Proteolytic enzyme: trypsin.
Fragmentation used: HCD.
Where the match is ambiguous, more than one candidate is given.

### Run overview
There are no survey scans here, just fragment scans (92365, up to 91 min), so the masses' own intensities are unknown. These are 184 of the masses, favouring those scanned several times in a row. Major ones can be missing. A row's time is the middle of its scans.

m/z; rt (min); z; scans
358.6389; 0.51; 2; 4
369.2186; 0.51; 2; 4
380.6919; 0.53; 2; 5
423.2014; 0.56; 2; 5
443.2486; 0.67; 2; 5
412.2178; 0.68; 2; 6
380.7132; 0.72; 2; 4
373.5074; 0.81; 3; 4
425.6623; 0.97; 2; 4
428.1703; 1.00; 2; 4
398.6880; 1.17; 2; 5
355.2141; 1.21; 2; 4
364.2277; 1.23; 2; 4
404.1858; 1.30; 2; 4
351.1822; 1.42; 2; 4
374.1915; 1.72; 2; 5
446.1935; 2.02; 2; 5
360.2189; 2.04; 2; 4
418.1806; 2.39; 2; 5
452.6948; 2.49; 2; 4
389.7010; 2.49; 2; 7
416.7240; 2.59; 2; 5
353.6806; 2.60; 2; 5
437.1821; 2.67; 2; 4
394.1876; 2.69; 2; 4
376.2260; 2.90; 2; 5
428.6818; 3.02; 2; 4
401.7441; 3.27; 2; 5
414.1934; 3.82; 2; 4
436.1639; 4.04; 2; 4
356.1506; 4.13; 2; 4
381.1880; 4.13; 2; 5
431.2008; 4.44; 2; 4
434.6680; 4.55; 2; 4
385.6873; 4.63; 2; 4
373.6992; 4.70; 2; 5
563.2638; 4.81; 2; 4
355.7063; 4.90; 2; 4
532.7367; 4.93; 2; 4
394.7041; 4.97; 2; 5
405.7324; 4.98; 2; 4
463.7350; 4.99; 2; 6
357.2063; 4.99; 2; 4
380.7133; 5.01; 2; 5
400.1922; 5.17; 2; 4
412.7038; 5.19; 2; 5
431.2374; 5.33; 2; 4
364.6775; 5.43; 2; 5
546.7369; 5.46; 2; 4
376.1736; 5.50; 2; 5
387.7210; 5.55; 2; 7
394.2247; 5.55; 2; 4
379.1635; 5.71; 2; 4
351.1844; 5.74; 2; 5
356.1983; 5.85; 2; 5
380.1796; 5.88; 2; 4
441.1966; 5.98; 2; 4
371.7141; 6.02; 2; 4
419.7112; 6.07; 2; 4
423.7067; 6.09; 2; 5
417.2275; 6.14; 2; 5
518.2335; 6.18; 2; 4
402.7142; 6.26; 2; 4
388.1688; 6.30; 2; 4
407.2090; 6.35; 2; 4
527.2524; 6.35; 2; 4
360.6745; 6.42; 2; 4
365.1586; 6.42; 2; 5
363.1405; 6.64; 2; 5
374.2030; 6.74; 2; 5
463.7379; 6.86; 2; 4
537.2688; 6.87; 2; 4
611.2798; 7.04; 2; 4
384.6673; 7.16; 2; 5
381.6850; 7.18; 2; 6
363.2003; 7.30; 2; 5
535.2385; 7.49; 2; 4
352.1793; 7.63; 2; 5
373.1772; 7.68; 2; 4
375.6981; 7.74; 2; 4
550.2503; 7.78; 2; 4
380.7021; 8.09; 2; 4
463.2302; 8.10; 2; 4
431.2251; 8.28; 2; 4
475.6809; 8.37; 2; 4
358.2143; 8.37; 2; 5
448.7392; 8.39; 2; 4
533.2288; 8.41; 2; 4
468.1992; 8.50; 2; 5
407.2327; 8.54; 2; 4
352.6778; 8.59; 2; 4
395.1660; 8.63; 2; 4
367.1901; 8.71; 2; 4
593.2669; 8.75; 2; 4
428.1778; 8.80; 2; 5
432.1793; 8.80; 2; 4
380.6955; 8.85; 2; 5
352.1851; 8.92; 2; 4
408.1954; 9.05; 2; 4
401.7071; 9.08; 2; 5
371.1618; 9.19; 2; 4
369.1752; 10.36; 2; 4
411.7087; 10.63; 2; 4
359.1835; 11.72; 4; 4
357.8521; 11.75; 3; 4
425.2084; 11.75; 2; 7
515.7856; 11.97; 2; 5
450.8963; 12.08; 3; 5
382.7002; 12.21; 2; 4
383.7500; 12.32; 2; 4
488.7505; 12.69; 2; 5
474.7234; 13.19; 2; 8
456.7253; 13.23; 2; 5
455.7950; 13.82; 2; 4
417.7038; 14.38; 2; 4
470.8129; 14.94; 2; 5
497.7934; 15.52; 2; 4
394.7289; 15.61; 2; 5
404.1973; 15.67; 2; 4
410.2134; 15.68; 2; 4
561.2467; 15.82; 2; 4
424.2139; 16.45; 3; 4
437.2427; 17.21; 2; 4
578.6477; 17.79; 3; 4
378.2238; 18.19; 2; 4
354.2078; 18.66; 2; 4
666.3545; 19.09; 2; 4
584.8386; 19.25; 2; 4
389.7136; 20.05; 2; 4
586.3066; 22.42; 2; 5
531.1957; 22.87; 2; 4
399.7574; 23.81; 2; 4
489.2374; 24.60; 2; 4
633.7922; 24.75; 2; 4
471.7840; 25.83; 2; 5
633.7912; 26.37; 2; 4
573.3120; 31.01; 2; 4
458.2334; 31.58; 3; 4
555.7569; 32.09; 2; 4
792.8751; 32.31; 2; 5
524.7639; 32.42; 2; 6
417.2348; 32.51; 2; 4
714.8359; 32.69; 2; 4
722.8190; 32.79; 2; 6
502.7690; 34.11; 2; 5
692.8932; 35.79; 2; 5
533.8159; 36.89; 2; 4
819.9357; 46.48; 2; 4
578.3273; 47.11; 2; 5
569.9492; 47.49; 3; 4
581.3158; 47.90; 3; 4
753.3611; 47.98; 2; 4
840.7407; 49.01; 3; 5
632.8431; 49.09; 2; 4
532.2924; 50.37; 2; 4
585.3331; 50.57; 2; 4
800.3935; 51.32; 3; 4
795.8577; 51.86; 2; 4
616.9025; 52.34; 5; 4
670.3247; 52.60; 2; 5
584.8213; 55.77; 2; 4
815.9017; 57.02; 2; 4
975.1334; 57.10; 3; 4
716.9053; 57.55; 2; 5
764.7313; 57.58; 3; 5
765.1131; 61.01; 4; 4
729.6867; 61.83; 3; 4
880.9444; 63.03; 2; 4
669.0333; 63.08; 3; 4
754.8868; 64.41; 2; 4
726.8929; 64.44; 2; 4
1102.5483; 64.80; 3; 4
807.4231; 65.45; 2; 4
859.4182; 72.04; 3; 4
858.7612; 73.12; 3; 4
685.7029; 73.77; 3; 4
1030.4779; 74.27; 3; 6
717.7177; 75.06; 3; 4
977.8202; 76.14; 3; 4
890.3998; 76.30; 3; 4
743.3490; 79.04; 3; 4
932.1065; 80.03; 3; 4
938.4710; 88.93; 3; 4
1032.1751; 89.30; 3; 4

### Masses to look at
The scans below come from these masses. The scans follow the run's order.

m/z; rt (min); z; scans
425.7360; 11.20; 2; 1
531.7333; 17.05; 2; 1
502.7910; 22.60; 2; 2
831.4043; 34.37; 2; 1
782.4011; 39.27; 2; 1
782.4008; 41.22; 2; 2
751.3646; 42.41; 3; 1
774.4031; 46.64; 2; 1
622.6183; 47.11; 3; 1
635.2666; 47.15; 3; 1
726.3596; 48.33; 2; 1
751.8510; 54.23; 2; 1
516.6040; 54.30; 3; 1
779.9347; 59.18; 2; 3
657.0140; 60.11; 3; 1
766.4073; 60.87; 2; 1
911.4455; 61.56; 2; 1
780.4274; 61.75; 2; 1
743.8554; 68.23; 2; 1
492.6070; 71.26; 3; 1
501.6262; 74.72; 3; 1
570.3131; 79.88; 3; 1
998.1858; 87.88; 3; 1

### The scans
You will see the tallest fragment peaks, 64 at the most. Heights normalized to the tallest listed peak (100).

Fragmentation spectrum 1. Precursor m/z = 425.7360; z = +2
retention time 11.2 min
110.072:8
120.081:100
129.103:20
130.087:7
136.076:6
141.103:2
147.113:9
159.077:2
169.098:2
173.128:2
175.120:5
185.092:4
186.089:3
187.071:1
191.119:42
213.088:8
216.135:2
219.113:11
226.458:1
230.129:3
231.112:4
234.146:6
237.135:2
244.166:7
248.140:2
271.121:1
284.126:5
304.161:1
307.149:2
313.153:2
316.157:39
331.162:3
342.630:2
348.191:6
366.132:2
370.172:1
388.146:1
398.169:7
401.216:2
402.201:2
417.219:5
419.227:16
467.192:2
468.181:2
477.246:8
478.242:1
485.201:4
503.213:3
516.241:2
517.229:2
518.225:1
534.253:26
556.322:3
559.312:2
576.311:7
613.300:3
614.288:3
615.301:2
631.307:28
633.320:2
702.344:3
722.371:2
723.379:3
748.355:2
Interpreted peaks: {"147.113": "y1 +K", "244.166": "y2 +P", "559.312": "y5 +SDL", "722.371": "y6 +Y", "304.161": "b5++", "129.103": "y1-H2O", "130.087": "y1-NH3", "417.219": "parent-NH3++", "136.076": "immonium Y"}
Putative peptide: KYSDLPK, probability 35%; alternatively KTTTQGSK, probability 15%; alternatively other, probability 50%
The evidence is split between these peptides.
Probably mixed in: FAPDANSK, charge 2, m/z 425.21; its peaks: b2 219.113, y2 234.146, y3 348.191, y4 419.227, y5 534.253, y6 631.307, y7 702.344

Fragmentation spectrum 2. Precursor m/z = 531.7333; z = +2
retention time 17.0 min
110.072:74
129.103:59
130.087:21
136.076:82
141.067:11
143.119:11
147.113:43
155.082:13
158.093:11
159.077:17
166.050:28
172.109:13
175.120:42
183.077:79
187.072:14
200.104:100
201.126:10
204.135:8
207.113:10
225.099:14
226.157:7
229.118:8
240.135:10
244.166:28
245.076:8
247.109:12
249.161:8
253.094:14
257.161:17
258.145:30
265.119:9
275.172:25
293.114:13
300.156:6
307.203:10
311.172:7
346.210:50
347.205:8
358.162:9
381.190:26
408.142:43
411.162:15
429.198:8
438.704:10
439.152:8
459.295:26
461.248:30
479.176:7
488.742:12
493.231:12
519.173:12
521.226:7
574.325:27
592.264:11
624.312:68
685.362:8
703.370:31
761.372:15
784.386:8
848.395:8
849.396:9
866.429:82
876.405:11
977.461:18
Interpreted peaks: {"175.120": "y1 +R", "347.205": "y3 +TA", "461.248": "y4 +N", "624.312": "y5 +Y", "761.372": "y6 +H", "381.190": "y6++", "876.405": "y7 +D", "438.704": "y7++", "187.072": "b2 +GE", "158.093": "y1-NH3", "159.077": "a2", "110.072": "immonium H", "136.076": "immonium Y"}
Putative peptide: GEDHYNTAR, probability 99%

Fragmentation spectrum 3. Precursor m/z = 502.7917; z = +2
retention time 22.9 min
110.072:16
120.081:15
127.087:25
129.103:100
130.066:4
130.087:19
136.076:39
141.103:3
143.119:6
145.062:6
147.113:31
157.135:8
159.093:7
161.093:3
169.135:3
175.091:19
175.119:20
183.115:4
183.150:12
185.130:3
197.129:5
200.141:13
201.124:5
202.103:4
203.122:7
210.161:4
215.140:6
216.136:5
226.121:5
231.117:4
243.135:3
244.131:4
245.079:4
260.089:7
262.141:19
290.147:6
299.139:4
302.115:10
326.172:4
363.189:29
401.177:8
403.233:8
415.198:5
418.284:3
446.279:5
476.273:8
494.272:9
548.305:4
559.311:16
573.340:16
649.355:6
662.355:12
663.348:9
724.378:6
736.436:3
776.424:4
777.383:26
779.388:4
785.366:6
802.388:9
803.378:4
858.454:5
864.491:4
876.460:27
Interpreted peaks: {"147.113": "y1 +K", "262.141": "y2 +D", "363.189": "y3 +T", "559.311": "y5 +PV", "446.279": "b4", "129.103": "y1-H2O", "130.087": "y1-NH3", "244.131": "y2-H2O", "418.284": "a4", "120.081": "immonium F"}
Putative peptide: KGFLPVTDK, probability 75%; alternatively other, probability 25%

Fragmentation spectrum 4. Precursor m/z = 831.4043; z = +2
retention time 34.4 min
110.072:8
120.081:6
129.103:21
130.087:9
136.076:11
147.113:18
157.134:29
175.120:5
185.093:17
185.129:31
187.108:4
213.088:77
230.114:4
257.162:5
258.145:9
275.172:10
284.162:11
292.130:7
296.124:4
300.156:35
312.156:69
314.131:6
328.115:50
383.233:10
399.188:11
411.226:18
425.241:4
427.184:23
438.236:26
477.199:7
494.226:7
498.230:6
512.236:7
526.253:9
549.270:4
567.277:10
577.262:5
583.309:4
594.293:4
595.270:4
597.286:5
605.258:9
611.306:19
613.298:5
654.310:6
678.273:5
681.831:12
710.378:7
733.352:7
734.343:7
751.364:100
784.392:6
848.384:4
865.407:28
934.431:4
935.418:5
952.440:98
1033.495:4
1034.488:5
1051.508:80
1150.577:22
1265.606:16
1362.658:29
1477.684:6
Interpreted peaks: {"147.113": "y1 +K", "275.172": "y2 +Q", "438.236": "y3 +Y", "567.277": "y4 +E", "654.310": "y5 +S", "751.364": "y6 +P", "865.407": "y7 +N", "952.440": "y8 +S", "1051.508": "y9 +V", "526.253": "y9++", "1150.577": "y10 +V", "1265.606": "y11 +D", "1362.658": "y12 +P", "681.831": "y12++", "1477.684": "y13 +D", "185.129": "b2 +LA", "300.156": "b3 +D", "512.236": "b5 +PD", "611.306": "b6 +V", "710.378": "b7 +V", "129.103": "y1-H2O", "130.087": "y1-NH3", "257.162": "y2-H2O", "258.145": "y2-NH3", "549.270": "y4-H2O", "733.352": "y6-H2O", "734.343": "y6-NH3", "848.384": "y7-NH3", "934.431": "y8-H2O", "935.418": "y8-NH3", "1033.495": "y9-H2O", "1034.488": "y9-NH3", "494.226": "b5-H2O", "157.134": "a2", "583.309": "a6", "185.093": "internal-PS", "187.108": "internal-VS", "213.088": "internal-DP", "292.130": "internal-YQ", "312.156": "internal-PDV", "328.115": "internal-DPD", "411.226": "internal-PDVV", "427.184": "internal-DPDV", "477.199": "internal-PSEY", "605.258": "internal-PSEYQ", "136.076": "immonium Y"}
Putative peptide: LADPDVVSNPSEYQK, probability 99%

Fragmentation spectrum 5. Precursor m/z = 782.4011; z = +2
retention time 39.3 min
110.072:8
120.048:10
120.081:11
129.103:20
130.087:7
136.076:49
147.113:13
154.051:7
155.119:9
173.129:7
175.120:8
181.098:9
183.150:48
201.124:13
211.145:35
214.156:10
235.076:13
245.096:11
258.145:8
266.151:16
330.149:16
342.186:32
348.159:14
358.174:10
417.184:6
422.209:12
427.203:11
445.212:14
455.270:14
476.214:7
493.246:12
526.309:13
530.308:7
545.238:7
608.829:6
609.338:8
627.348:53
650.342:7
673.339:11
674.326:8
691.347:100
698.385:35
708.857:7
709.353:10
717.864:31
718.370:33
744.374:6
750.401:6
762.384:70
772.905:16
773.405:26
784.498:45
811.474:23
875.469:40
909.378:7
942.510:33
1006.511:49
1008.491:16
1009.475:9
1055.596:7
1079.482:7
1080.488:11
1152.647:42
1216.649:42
Interpreted peaks: {"147.113": "y1 +K", "422.209": "y3 +M[+15.9949]Q", "493.246": "y4 +A", "691.347": "y6 +PT", "762.384": "y7 +A", "875.469": "y8 +I", "1006.511": "y9 +M", "1216.649": "y11 +PI", "608.829": "y11++", "201.124": "b2 +IS", "348.159": "b3 +M[+15.9949]", "445.212": "b4 +P", "129.103": "y1-H2O", "130.087": "y1-NH3", "258.145": "y2-NH3", "627.348": "y6-CH4SO", "673.339": "y6-H2O", "674.326": "y6-NH3", "698.385": "y7-CH4SO", "744.374": "y7-H2O", "811.474": "y8-CH4SO", "942.510": "y9-CH4SO", "1055.596": "y10-CH4SO", "1152.647": "y11-CH4SO", "330.149": "b3-H2O", "427.203": "b4-H2O", "173.129": "a2", "750.401": "parent-CH4SO++", "773.405": "parent-H2O++", "342.186": "internal-PIM", "417.184": "internal-PTAM[+15.9949]", "455.270": "internal-PIMI", "526.309": "internal-PIMIA", "545.238": "internal-PTAM[+15.9949]Q"}
Putative peptide: ISM[+15.9949]PIMIAPTAM[+15.9949]QK, probability 99%

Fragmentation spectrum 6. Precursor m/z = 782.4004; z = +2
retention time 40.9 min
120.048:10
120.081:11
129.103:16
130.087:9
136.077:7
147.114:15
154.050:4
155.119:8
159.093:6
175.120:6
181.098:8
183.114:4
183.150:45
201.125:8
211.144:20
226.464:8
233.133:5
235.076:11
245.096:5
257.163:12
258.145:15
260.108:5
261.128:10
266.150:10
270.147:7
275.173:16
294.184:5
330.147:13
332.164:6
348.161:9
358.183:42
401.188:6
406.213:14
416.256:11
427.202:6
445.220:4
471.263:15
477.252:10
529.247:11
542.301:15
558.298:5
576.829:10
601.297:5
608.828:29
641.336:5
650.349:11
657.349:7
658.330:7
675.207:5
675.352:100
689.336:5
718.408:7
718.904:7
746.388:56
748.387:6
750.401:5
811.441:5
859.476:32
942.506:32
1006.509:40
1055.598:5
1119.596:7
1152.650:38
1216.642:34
Same precursor as scan 5, but 2 min later. A modification may sit on another residue here, which would move the fragments between the two sites. Shared peaks include that scan's b2, b3, y1, y9, y11 and y11++.
Interpreted peaks: {"147.114": "y1 +K", "275.173": "y2 +Q", "406.213": "y3 +M", "477.252": "y4 +A", "675.352": "y6 +PT", "746.388": "y7 +A", "859.476": "y8 +I", "1006.509": "y9 +M[+15.9949]", "1119.596": "y10 +I", "1216.642": "y11 +P", "608.828": "y11++", "201.125": "b2 +IS", "348.161": "b3 +M[+15.9949]", "558.298": "b5 +PI", "129.103": "y1-H2O", "130.087": "y1-NH3", "257.163": "y2-H2O", "258.145": "y2-NH3", "658.330": "y6-NH3", "1055.598": "y10-CH4SO", "1152.650": "y11-CH4SO", "576.829": "y11-CH4SO++", "183.114": "b2-H2O", "330.147": "b3-H2O", "427.202": "b4-H2O", "641.336": "b6-CH4SO", "750.401": "parent-CH4SO++", "183.150": "internal-PI-CO", "211.144": "internal-PI", "233.133": "internal-IM[+15.9949]-CO", "235.076": "internal-SM[+15.9949]", "245.096": "internal-M[+15.9949]P", "260.108": "internal-MQ", "261.128": "internal-IM[+15.9949]", "270.147": "internal-APT", "332.164": "internal-M[+15.9949]IA", "358.183": "internal-M[+15.9949]PI", "401.188": "internal-PTAM", "471.263": "internal-PIM[+15.9949]I", "529.247": "internal-PTAMQ", "542.301": "internal-PIM[+15.9949]IA"}
Putative peptide: ISM[+15.9949]PIM[+15.9949]IAPTAMQK, probability 99%

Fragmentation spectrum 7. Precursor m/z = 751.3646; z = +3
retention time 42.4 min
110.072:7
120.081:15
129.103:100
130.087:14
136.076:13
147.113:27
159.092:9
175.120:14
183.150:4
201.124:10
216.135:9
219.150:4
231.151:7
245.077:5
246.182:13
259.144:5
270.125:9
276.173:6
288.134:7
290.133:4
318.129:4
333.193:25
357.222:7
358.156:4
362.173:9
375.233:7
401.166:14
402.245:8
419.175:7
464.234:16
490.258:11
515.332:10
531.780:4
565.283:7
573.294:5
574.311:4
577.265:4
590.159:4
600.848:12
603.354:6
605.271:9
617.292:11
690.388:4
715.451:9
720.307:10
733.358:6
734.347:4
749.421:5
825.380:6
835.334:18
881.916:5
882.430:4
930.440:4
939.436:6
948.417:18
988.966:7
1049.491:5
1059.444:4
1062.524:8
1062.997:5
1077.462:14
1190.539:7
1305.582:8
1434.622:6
Interpreted peaks: {"147.113": "y1 +K", "246.182": "y2 +V", "605.271": "y5 +DDE", "720.307": "y6 +D", "835.334": "y7 +D", "948.417": "y8 +L", "1077.462": "y9 +E", "1190.539": "y10 +L", "1305.582": "y11 +D", "1434.622": "y12 +E", "825.380": "y14++ +SK", "988.966": "y17++ +VDI", "276.173": "b2 +KF", "375.233": "b3 +V", "490.258": "b4 +D", "603.354": "b5 +I", "690.388": "b6 +S", "531.780": "b9++ +KED", "881.916": "b15++", "939.436": "b16++ +D", "129.103": "y1-H2O", "130.087": "y1-NH3", "1059.444": "y9-H2O", "259.144": "b2-NH3", "357.222": "b3-H2O", "930.440": "b16-H2O++", "362.173": "internal-FVD", "120.081": "immonium F"}
Putative peptide: KFVDISKEDLELDDDDEVK, probability 99%

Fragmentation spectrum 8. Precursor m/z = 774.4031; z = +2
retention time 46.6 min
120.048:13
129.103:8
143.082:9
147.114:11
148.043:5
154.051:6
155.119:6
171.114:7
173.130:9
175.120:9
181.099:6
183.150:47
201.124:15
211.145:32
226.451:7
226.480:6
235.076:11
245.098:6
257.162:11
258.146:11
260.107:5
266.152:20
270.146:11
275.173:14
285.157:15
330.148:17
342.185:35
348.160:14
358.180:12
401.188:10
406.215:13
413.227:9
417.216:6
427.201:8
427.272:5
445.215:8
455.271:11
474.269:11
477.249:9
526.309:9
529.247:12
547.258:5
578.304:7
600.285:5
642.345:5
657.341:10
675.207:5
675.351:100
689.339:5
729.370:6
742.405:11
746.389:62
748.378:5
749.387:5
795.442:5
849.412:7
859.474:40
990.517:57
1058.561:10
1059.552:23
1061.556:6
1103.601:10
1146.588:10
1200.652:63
Relative to scan 6, the neutral mass is about 15.99 Da lighter. Shared peaks include that scan's b3, y1, y2, y3, y4, y6, y7 and y8. Moved by the same mass: scan 6's y9 to 990.517, y10 to 1103.601, y11 to 1200.652.
Interpreted peaks: {"147.114": "y1 +K", "275.173": "y2 +Q", "406.215": "y3 +M", "477.249": "y4 +A", "578.304": "y5 +T", "675.351": "y6 +P", "746.389": "y7 +A", "859.474": "y8 +I", "990.517": "y9 +M", "1103.601": "y10 +I", "1200.652": "y11 +P", "201.124": "b2 +IS", "348.160": "b3 +M[+15.9949]", "445.215": "b4 +P", "689.339": "b6 +IM", "129.103": "y1-H2O", "257.162": "y2-H2O", "258.146": "y2-NH3", "657.341": "y6-H2O", "729.370": "y7-NH3", "330.148": "b3-H2O", "427.201": "b4-H2O", "173.130": "a2", "417.216": "a4", "742.405": "parent-CH4SO++", "183.150": "internal-PI-CO", "211.145": "internal-PI", "235.076": "internal-SM[+15.9949]", "245.098": "internal-M[+15.9949]P", "260.107": "internal-MQ", "270.146": "internal-APT", "342.185": "internal-PIM", "358.180": "internal-M[+15.9949]PI", "401.188": "internal-PTAM", "413.227": "internal-MIAP", "455.271": "internal-PIMI", "526.309": "internal-PIMIA", "529.247": "internal-PTAMQ"}
Putative peptide: ISM[+15.9949]PIMIAPTAMQK, probability 99%

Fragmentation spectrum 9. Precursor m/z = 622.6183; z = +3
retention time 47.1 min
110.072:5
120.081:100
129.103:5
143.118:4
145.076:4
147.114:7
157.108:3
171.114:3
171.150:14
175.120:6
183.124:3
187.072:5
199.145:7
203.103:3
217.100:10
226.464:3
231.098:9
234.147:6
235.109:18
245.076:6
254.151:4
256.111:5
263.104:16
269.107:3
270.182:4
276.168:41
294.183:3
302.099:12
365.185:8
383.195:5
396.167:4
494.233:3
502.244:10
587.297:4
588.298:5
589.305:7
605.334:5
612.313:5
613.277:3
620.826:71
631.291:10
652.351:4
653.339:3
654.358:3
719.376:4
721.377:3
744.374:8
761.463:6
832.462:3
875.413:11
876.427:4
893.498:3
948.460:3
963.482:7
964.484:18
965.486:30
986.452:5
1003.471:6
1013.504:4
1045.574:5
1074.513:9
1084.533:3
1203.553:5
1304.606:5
Interpreted peaks: {"147.114": "y1 +K", "234.147": "y2 +S", "365.185": "y3 +M", "502.244": "y4 +H", "631.291": "y5 +E", "744.374": "y6 +I", "875.413": "y7 +M", "1003.471": "y8 +Q", "1074.513": "y9 +A", "1203.553": "y10 +E", "1304.606": "y11 +T", "263.104": "b2 +FD", "129.103": "y1-H2O", "613.277": "y5-H2O", "986.452": "y8-NH3", "235.109": "a2", "302.099": "internal-DEG", "110.072": "immonium H", "120.081": "immonium F"}
Putative peptide: FDEGLTEAQMIEHMSK, probability 99%
Probably mixed in: VVAAALNPVDFK, charge 2, m/z 622.36; its peaks: b2 199.145, b3 270.182, y2 294.183, y5 605.334, y6 719.376, y7 832.462, y10 1045.574

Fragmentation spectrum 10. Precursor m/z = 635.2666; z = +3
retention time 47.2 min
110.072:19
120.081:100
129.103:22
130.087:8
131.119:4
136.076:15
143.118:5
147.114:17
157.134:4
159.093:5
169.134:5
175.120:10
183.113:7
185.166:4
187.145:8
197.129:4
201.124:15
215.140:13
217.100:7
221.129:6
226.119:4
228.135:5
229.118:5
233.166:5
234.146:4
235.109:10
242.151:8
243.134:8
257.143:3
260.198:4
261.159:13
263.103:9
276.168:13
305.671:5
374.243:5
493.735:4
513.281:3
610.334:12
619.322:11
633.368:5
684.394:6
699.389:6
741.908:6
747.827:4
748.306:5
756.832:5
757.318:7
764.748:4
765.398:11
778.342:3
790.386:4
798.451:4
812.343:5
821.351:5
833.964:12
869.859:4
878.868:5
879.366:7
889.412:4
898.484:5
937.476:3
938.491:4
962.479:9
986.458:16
Interpreted peaks: {"147.114": "y1 +K", "234.146": "y2 +S", "756.832": "y13++", "821.351": "y14++ +E", "878.868": "y15++ +D", "263.103": "b2 +FD", "129.103": "y1-H2O", "130.087": "y1-NH3", "986.458": "y8-NH3", "747.827": "y13-H2O++", "812.343": "y14-H2O++", "869.859": "y15-H2O++", "235.109": "a2", "110.072": "immonium H", "120.081": "immonium F", "879.366": "y15++ isotope"}
Putative peptide: FDEGLTEAQMIEHMSK with a calcium ion in place of two protons (+37.947 Da) (unlocalised), probability 40%; alternatively other, probability 60%

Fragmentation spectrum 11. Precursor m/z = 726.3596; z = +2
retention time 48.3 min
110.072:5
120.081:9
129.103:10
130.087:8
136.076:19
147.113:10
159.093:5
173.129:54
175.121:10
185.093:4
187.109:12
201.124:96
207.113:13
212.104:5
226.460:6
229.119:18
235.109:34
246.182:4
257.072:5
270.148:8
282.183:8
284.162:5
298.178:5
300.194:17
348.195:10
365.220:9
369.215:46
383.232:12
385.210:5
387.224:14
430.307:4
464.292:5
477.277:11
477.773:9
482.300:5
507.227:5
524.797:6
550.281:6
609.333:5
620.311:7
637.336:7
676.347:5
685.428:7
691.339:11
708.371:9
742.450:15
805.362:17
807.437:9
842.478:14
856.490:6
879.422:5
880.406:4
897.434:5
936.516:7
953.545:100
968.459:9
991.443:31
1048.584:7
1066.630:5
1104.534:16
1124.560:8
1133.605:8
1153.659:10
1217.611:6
Interpreted peaks: {"175.121": "y1 +R", "805.362": "y6", "991.443": "y7 +W", "1104.534": "y8 +L", "1217.611": "y9 +L", "235.109": "b2 +YA", "348.195": "b3 +L", "207.113": "a2", "136.076": "immonium Y", "159.093": "immonium W"}
Putative peptide: YALLWNQQMER, probability 99%
Probably mixed in: TVVSIPNGPSALAVK, charge 2, m/z 726.92; its peaks: y1 147.113, b2 201.124, y2 246.182, b3 300.194, b4 387.224, y4 430.307, y7 685.428, y8 742.450, y9 856.490, y10 953.545, y11 1066.630, y12 1153.659

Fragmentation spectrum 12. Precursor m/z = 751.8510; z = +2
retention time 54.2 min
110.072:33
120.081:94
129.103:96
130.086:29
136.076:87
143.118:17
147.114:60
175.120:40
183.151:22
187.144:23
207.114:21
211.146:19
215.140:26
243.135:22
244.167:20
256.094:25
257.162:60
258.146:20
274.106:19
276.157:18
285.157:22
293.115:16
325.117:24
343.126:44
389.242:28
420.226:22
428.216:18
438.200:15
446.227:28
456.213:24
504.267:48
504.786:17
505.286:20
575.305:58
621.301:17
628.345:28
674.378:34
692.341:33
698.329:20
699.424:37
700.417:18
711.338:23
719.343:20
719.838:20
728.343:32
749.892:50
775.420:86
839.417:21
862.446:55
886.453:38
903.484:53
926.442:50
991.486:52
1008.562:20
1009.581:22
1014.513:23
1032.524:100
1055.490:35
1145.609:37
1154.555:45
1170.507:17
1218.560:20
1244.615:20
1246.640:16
Interpreted peaks: {"175.120": "y1 +R", "621.301": "y5", "692.341": "y6 +A", "839.417": "y7 +F", "926.442": "y8 +S", "1055.490": "y9 +E", "1218.560": "y10 +Y", "285.157": "b4", "628.345": "y6-CH4SO", "862.446": "y8-CH4SO", "991.486": "y9-CH4SO", "1154.555": "y10-CH4SO", "257.162": "a4", "120.081": "immonium F", "136.076": "immonium Y"}
Putative peptide: GGGLYESFAELM[+15.9949]GR, probability 99%

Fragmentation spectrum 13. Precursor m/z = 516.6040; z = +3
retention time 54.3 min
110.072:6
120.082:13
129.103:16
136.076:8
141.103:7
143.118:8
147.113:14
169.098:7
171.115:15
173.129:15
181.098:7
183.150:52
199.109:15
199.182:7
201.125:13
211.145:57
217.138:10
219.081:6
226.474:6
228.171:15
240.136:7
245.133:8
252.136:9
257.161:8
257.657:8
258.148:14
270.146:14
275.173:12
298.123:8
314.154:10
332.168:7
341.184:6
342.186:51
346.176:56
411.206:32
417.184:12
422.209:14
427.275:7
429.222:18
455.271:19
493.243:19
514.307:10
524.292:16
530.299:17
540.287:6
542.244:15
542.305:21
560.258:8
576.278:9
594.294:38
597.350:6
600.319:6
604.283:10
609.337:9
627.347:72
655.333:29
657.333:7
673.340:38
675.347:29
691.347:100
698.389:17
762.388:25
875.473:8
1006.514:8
Same neutral mass as scan 8, at another charge, but 8 min later. A modification may sit on another residue here, which would move the fragments between the two sites. Shared peaks include that scan's b2, y1 and y2.
Interpreted peaks: {"147.113": "y1 +K", "275.173": "y2 +Q", "422.209": "y3 +M[+15.9949]", "493.243": "y4 +A", "594.294": "y5 +T", "691.347": "y6 +P", "346.176": "y6++", "762.388": "y7 +A", "875.473": "y8 +I", "1006.514": "y9 +M", "201.125": "b2 +IS", "332.168": "b3 +M", "429.222": "b4 +P", "542.305": "b5 +I", "673.340": "b6 +M", "129.103": "y1-H2O", "257.161": "y2-H2O", "258.148": "y2-NH3", "530.299": "y5-CH4SO", "576.278": "y5-H2O", "627.347": "y6-CH4SO", "698.389": "y7-CH4SO", "600.319": "y11-NH3++", "314.154": "b3-H2O", "411.206": "b4-H2O", "524.292": "b5-H2O", "655.333": "b6-H2O", "173.129": "a2", "514.307": "a5", "141.103": "internal-AP-CO", "169.098": "internal-AP", "171.115": "internal-PT-CO", "181.098": "internal-PT-H2O", "183.150": "internal-PI-CO", "199.109": "internal-PT", "211.145": "internal-PI", "217.138": "internal-IM-CO", "219.081": "internal-SM", "245.133": "internal-IM", "252.136": "internal-APT-H2O", "270.146": "internal-APT", "341.184": "internal-APTA", "342.186": "internal-MPI", "417.184": "internal-PTAM[+15.9949]", "455.271": "internal-PIMI"}
Putative peptide: ISMPIMIAPTAM[+15.9949]QK, probability 99%

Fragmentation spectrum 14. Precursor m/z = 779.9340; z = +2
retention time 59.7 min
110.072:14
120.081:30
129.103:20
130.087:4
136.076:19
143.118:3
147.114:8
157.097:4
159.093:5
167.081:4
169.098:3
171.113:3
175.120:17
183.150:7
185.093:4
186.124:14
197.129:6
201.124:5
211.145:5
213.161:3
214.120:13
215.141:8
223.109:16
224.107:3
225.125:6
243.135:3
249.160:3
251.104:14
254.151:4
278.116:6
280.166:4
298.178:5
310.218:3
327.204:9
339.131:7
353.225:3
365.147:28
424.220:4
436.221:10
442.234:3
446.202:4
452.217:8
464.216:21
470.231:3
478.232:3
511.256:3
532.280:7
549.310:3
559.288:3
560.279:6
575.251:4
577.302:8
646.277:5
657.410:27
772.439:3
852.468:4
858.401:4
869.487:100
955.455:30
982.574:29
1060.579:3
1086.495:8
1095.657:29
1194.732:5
Interpreted peaks: {"175.120": "y1 +R", "657.410": "y6", "772.439": "y7 +D", "869.487": "y8 +P", "982.574": "y9 +I", "1095.657": "y10 +L", "1194.732": "y11 +V", "251.104": "b2 +SY", "365.147": "b3 +N", "464.216": "b4 +V", "577.302": "b5 +L", "852.468": "y8-NH3", "446.202": "b4-H2O", "559.288": "b5-H2O", "560.279": "b5-NH3", "223.109": "a2", "436.221": "a4", "549.310": "a5", "143.118": "internal-GI-CO", "171.113": "internal-GI", "183.150": "internal-IP-CO", "186.124": "internal-NV-CO", "211.145": "internal-IP", "213.161": "internal-VL", "214.120": "internal-NV", "278.116": "internal-YN", "327.204": "internal-NVL", "511.256": "internal-PDQGI", "136.076": "immonium Y"}
Putative peptide: SYNVLIPDQGIALR, probability 99%

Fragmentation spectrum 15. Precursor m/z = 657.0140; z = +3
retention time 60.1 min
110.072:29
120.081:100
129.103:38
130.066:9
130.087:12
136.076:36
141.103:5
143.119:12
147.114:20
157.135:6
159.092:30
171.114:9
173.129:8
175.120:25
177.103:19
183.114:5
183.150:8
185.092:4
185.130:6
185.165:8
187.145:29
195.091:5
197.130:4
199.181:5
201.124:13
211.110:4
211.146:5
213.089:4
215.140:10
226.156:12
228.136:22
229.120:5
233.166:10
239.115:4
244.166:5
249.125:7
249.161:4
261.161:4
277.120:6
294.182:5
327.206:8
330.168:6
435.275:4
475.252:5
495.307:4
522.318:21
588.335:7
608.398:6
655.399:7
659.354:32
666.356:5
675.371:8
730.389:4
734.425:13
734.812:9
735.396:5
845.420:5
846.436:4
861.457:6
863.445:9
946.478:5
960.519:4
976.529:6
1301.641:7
Interpreted peaks: {"147.114": "y1 +K", "475.252": "y4 +AQE", "588.335": "y5 +I", "675.371": "y6 +S", "861.457": "y7 +W", "960.519": "y8 +V", "1301.641": "y11 +PDE", "215.140": "b2 +TL", "330.168": "b3 +D", "129.103": "y1-H2O", "130.087": "y1-NH3", "197.130": "b2-H2O", "187.145": "a2", "159.092": "immonium W"}
Putative peptide: TLDLPKPDEVWSIAQEK, probability 99%

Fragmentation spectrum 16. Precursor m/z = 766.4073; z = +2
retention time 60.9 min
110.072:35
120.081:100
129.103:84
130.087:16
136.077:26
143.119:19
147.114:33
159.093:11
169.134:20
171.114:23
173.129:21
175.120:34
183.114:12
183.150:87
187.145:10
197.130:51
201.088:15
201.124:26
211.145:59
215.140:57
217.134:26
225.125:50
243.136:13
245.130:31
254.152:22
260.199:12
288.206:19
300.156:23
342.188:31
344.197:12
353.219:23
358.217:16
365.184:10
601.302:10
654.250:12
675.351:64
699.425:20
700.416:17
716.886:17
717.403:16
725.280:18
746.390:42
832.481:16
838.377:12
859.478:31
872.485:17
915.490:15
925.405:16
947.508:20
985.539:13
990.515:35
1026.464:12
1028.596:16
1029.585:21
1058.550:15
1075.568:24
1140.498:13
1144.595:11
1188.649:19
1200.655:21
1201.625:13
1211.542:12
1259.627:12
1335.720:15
Compared with scan 13, this peptide measures about 15.99 Da lighter. Shared peaks include that scan's b2 and y1. Moved by the same mass: scan 13's y6 to 675.351, y7 to 746.390, y8 to 859.478, y9 to 990.515.
Interpreted peaks: {"147.114": "y1 +K", "675.351": "y6", "746.390": "y7 +A", "859.478": "y8 +I", "990.515": "y9 +M", "1200.655": "y11 +PI", "201.124": "b2 +IS", "129.103": "y1-H2O", "130.087": "y1-NH3", "365.184": "y7-NH3++", "183.114": "b2-H2O", "173.129": "a2"}
Putative peptide: ISMPIMIAPTAMQK, probability 99%
Probably mixed in: VPFLQDSATAELLK, charge 2, m/z 766.42; its peaks: b2 197.130, y2 260.199, b3 344.197, y8 832.481, y9 947.508, y10 1075.568, y11 1188.649, y12 1335.720

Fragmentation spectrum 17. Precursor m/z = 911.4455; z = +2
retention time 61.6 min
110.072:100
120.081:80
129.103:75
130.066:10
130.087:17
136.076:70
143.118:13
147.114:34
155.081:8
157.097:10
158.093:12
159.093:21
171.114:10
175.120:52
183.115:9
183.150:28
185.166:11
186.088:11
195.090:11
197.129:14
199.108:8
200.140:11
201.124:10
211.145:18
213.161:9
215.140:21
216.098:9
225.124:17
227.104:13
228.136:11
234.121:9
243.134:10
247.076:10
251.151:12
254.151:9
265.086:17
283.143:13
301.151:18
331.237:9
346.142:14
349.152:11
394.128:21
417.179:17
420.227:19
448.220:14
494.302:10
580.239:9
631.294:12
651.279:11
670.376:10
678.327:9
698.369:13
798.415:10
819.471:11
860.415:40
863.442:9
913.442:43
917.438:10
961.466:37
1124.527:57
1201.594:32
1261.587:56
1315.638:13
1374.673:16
Interpreted peaks: {"175.120": "y1 +R", "860.415": "y6", "961.466": "y7 +T", "1124.527": "y8 +Y", "1261.587": "y9 +H", "631.294": "y9++", "1374.673": "y10 +L", "301.151": "b3 +VSN", "448.220": "b4 +F", "698.369": "b6 +LH", "158.093": "y1-NH3", "283.143": "b3-H2O", "420.227": "a4", "171.114": "internal-TP-CO", "199.108": "internal-TP", "251.151": "internal-LH", "349.152": "internal-SNF", "110.072": "immonium H", "120.081": "immonium F", "136.076": "immonium Y"}
Putative peptide: VSNFLHYTPFMYFR, probability 99%

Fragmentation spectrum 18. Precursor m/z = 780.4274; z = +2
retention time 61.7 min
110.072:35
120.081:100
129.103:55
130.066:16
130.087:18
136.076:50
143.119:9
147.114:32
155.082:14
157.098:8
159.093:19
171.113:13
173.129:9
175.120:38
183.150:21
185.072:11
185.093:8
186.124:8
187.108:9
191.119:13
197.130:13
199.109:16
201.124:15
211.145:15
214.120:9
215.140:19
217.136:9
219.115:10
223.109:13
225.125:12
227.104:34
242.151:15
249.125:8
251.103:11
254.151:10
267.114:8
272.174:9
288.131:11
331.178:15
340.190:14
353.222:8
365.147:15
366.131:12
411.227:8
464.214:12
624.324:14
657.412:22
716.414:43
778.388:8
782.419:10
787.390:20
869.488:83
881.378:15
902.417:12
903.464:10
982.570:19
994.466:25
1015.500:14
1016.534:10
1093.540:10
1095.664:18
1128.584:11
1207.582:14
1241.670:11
Relative to scan 14, this peptide measures about 0.99 Da heavier. The peaks in common include that scan's b2, y1, y6, y8, y9 and y10. Moved by the same mass: that scan's b3 to 366.131.
Interpreted peaks: {"175.120": "y1 +R", "657.412": "y6", "869.488": "y8 +PD", "982.570": "y9 +I", "1095.664": "y10 +L", "251.103": "b2 +SY", "366.131": "b3 +N[+0.9840]", "223.109": "a2", "242.151": "internal-GIA", "136.076": "immonium Y"}
Putative peptide: SYN[+0.9840]VLIPDQGIALR, probability 60%; alternatively SYNVLIPDQGIALR picked at isotope +1, probability 35%
The 1 Da shift has two readings: isotope or deamidation.

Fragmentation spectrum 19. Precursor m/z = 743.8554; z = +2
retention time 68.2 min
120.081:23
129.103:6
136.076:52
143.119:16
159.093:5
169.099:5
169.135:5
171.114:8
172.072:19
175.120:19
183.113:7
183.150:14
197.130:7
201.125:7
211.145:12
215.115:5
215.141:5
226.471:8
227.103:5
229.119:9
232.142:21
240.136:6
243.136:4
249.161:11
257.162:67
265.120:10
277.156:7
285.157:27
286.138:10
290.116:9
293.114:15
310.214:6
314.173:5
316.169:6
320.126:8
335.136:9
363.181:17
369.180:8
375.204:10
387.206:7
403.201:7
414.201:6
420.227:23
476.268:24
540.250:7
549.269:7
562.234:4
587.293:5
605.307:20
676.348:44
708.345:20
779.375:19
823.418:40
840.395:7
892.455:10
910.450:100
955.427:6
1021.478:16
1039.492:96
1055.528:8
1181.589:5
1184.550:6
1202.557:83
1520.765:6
Against scan 12, the neutral mass is about 15.99 Da lighter. Shared peaks include that scan's b4 and y1. Moved by the same mass: scan 12's y5 to 605.307, y6 to 676.348, y7 to 823.418, y8 to 910.450, y9 to 1039.492.
Interpreted peaks: {"175.120": "y1 +R", "232.142": "y2 +G", "363.181": "y3 +M", "476.268": "y4 +L", "605.307": "y5 +E", "676.348": "y6 +A", "823.418": "y7 +F", "910.450": "y8 +S", "1039.492": "y9 +E", "1202.557": "y10 +Y", "172.072": "b3 +GGG", "285.157": "b4 +L", "215.115": "y2-NH3", "1021.478": "y9-H2O", "1184.550": "y10-H2O", "257.162": "a4", "143.119": "internal-GL-CO", "171.114": "internal-GL", "215.141": "internal-EL-CO", "243.136": "internal-EL", "249.161": "internal-LY-CO", "265.120": "internal-YE-CO", "277.156": "internal-LY", "293.114": "internal-YE", "314.173": "internal-AEL", "120.081": "immonium F", "136.076": "immonium Y"}
Putative peptide: GGGLYESFAELMGR, probability 99%
Probably mixed in: LDGFYIAPAFMDK, charge 2, m/z 744.36; its peaks: b2 229.119, y4 540.250, y6 708.345, y7 779.375, y9 1055.528

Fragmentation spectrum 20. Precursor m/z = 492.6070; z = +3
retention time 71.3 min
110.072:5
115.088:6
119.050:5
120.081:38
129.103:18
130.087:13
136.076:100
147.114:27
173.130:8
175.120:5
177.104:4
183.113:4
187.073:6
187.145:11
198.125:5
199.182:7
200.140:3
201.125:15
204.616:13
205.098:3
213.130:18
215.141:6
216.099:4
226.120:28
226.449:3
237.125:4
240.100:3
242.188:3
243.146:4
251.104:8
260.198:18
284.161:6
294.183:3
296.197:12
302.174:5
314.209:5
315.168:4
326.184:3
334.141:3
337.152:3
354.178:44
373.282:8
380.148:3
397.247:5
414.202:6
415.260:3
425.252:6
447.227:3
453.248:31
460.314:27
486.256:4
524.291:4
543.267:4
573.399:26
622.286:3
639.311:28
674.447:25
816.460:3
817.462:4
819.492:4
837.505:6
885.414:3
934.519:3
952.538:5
Interpreted peaks: {"147.114": "y1 +K", "260.198": "y2 +L", "373.282": "y3 +L", "187.145": "y3++", "460.314": "y4 +S", "573.399": "y5 +L", "674.447": "y6 +T", "837.505": "y7 +Y", "952.538": "y8 +D", "226.120": "b2 +PQ", "354.178": "b3 +Q", "453.248": "b4 +V", "639.311": "b6 +AD", "129.103": "y1-H2O", "130.087": "y1-NH3", "242.188": "y2-H2O", "337.152": "b3-NH3", "622.286": "b6-NH3", "885.414": "b8-H2O", "198.125": "a2", "326.184": "a3", "425.252": "a4", "173.130": "internal-LS-CO", "183.113": "internal-LS-H2O", "187.073": "internal-AD", "201.125": "internal-LS", "215.141": "internal-TL", "284.161": "internal-TLS-H2O", "296.197": "internal-LSL-H2O", "302.174": "internal-TLS", "314.209": "internal-LSL", "380.148": "internal-DYT", "414.202": "internal-QVAD", "415.260": "internal-TLSL", "136.076": "immonium Y"}
Putative peptide: PQQVADYTLSLLK, probability 99%

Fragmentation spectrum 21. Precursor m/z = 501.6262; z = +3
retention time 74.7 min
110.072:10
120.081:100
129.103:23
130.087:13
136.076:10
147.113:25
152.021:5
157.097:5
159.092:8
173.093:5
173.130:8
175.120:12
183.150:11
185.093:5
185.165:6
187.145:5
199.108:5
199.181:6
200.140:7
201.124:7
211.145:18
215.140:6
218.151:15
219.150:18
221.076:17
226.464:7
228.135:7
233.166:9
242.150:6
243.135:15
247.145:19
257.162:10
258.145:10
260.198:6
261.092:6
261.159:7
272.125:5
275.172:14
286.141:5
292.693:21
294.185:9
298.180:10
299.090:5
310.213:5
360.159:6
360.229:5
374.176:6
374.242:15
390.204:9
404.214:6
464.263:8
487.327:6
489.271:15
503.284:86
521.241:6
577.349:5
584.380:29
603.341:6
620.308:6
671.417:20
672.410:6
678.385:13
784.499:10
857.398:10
Interpreted peaks: {"147.113": "y1 +K", "275.172": "y2 +Q", "374.242": "y3 +V", "487.327": "y4 +L", "584.380": "y5 +P", "292.693": "y5++", "671.417": "y6 +S", "784.499": "y7 +L", "247.145": "b2 +VF", "360.229": "b3 +I", "489.271": "b4 +E", "620.308": "b5 +M", "129.103": "y1-H2O", "130.087": "y1-NH3", "257.162": "y2-H2O", "258.145": "y2-NH3", "219.150": "a2", "157.097": "internal-SP-CO", "173.130": "internal-LS-CO", "183.150": "internal-PL-CO", "185.093": "internal-SP", "200.140": "internal-VQ-CO", "201.124": "internal-LS", "211.145": "internal-PL", "215.140": "internal-IE-CO", "228.135": "internal-VQ", "233.166": "internal-FI-CO", "243.135": "internal-IE", "261.092": "internal-EM", "261.159": "internal-FI", "298.180": "internal-LSP", "310.213": "internal-PLV", "360.159": "internal-EMV", "374.176": "internal-IEM", "390.204": "internal-FIE", "521.241": "internal-FIEM", "120.081": "immonium F"}
Putative peptide: VFIEMVLSPLVQK, probability 99%

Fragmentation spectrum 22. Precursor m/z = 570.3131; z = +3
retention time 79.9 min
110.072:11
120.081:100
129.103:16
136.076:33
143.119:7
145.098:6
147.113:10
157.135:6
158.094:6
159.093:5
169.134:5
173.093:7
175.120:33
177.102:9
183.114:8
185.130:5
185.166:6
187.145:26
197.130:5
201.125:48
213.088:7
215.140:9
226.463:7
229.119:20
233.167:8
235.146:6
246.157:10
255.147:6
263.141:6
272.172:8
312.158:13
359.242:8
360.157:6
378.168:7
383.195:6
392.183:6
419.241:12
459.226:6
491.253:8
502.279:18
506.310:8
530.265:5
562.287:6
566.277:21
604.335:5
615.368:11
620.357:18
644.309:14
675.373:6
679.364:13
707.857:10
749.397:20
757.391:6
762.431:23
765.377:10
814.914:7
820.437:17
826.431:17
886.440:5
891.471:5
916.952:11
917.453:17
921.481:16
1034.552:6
Interpreted peaks: {"175.120": "y1 +R", "246.157": "y2 +A", "359.242": "y3 +L", "506.310": "y4 +F", "620.357": "y5 +N", "749.397": "y6 +E", "820.437": "y7 +A", "921.481": "y8 +T", "229.119": "b2 +LD", "392.183": "b3 +Y", "491.253": "b4 +V", "604.335": "b5 +L", "675.373": "b6 +A", "158.094": "y1-NH3", "201.125": "a2", "145.098": "internal-TA-CO", "157.135": "internal-LA-CO", "173.093": "internal-TA", "185.130": "internal-LA", "187.145": "internal-LT-CO", "197.130": "internal-LT-H2O", "215.140": "internal-LT", "235.146": "internal-YV-CO", "263.141": "internal-YV", "378.168": "internal-DYV", "120.081": "immonium F", "136.076": "immonium Y"}
Putative peptide: LDYVLALTAENFLAR, probability 99%
Probably mixed in: FPDVANLEFLM[+15.9949]FPR, charge 3, m/z 571.29; its peaks: y2 272.172, b3 360.157, y3 419.241, b4 459.226, b5 530.265, y4 566.277, b6 644.309, y5 679.364, b7 757.391, y6 826.431

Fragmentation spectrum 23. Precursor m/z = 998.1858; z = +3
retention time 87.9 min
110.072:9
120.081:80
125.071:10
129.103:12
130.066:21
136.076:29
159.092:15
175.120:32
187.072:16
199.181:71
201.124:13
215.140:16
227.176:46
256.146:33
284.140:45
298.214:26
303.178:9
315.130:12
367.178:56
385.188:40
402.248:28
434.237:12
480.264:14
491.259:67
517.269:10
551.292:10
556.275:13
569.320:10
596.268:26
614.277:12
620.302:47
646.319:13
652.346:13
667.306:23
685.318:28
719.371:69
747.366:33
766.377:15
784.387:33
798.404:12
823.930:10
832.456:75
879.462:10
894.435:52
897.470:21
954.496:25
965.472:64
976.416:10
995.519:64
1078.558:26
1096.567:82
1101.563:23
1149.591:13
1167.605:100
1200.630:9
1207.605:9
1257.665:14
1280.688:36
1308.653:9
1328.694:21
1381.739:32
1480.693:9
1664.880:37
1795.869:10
Interpreted peaks: {"175.120": "y1 +R", "434.237": "y4 +GTT", "491.259": "y5 +G", "620.302": "y6 +E", "719.371": "y7 +V", "832.456": "y8 +I", "995.519": "y9 +Y", "1096.567": "y10 +T", "1167.605": "y11 +A", "1280.688": "y12 +I", "1381.739": "y13 +T", "1664.880": "y15 +PW", "614.277": "b6", "685.318": "b7 +A", "784.387": "b8 +V", "897.470": "b9 +L", "954.496": "b10 +G", "1101.563": "b11 +F", "1200.630": "b12 +V", "1328.694": "b14 +GA", "1078.558": "y10-H2O", "1149.591": "y11-H2O", "823.930": "y15-H2O++", "596.268": "b6-H2O", "667.306": "b7-H2O", "766.377": "b8-H2O", "879.462": "b9-H2O", "201.124": "a2", "187.072": "internal-GE", "215.140": "internal-TI", "256.146": "internal-PW-CO", "284.140": "internal-PW", "315.130": "internal-GEQ", "367.178": "internal-PWT-H2O", "385.188": "internal-PWT", "120.081": "immonium F", "136.076": "immonium Y", "159.092": "immonium W"}
Putative peptide: EVGEQAAVLGFVGAPWTIATYIVEGGTTR, probability 99%

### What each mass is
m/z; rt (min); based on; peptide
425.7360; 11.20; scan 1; KYSDLPK (only a guess)
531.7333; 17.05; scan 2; GEDHYNTAR
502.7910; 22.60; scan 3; KGFLPVTDK (uncertain)
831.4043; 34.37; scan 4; LADPDVVSNPSEYQK
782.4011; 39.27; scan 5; ISM[+15.9949]PIMIAPTAM[+15.9949]QK
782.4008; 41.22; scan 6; ISM[+15.9949]PIM[+15.9949]IAPTAMQK
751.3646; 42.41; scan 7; KFVDISKEDLELDDDDEVK
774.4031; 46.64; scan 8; ISM[+15.9949]PIMIAPTAMQK
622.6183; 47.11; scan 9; FDEGLTEAQMIEHMSK
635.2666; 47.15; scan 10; FDEGLTEAQMIEHMSK with a calcium ion in place of two protons (+37.947 Da) (unlocalised) (only a guess)
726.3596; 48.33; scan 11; YALLWNQQMER
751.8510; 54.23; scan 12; GGGLYESFAELM[+15.9949]GR
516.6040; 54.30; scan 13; ISMPIMIAPTAM[+15.9949]QK
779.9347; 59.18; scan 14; SYNVLIPDQGIALR
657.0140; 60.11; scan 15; TLDLPKPDEVWSIAQEK
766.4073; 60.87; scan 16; ISMPIMIAPTAMQK
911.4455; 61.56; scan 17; VSNFLHYTPFMYFR
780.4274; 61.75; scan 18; SYN[+0.9840]VLIPDQGIALR (uncertain)
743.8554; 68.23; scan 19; GGGLYESFAELMGR
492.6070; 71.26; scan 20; PQQVADYTLSLLK
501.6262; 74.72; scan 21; VFIEMVLSPLVQK
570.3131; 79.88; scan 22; LDYVLALTAENFLAR
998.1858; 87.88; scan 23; EVGEQAAVLGFVGAPWTIATYIVEGGTTR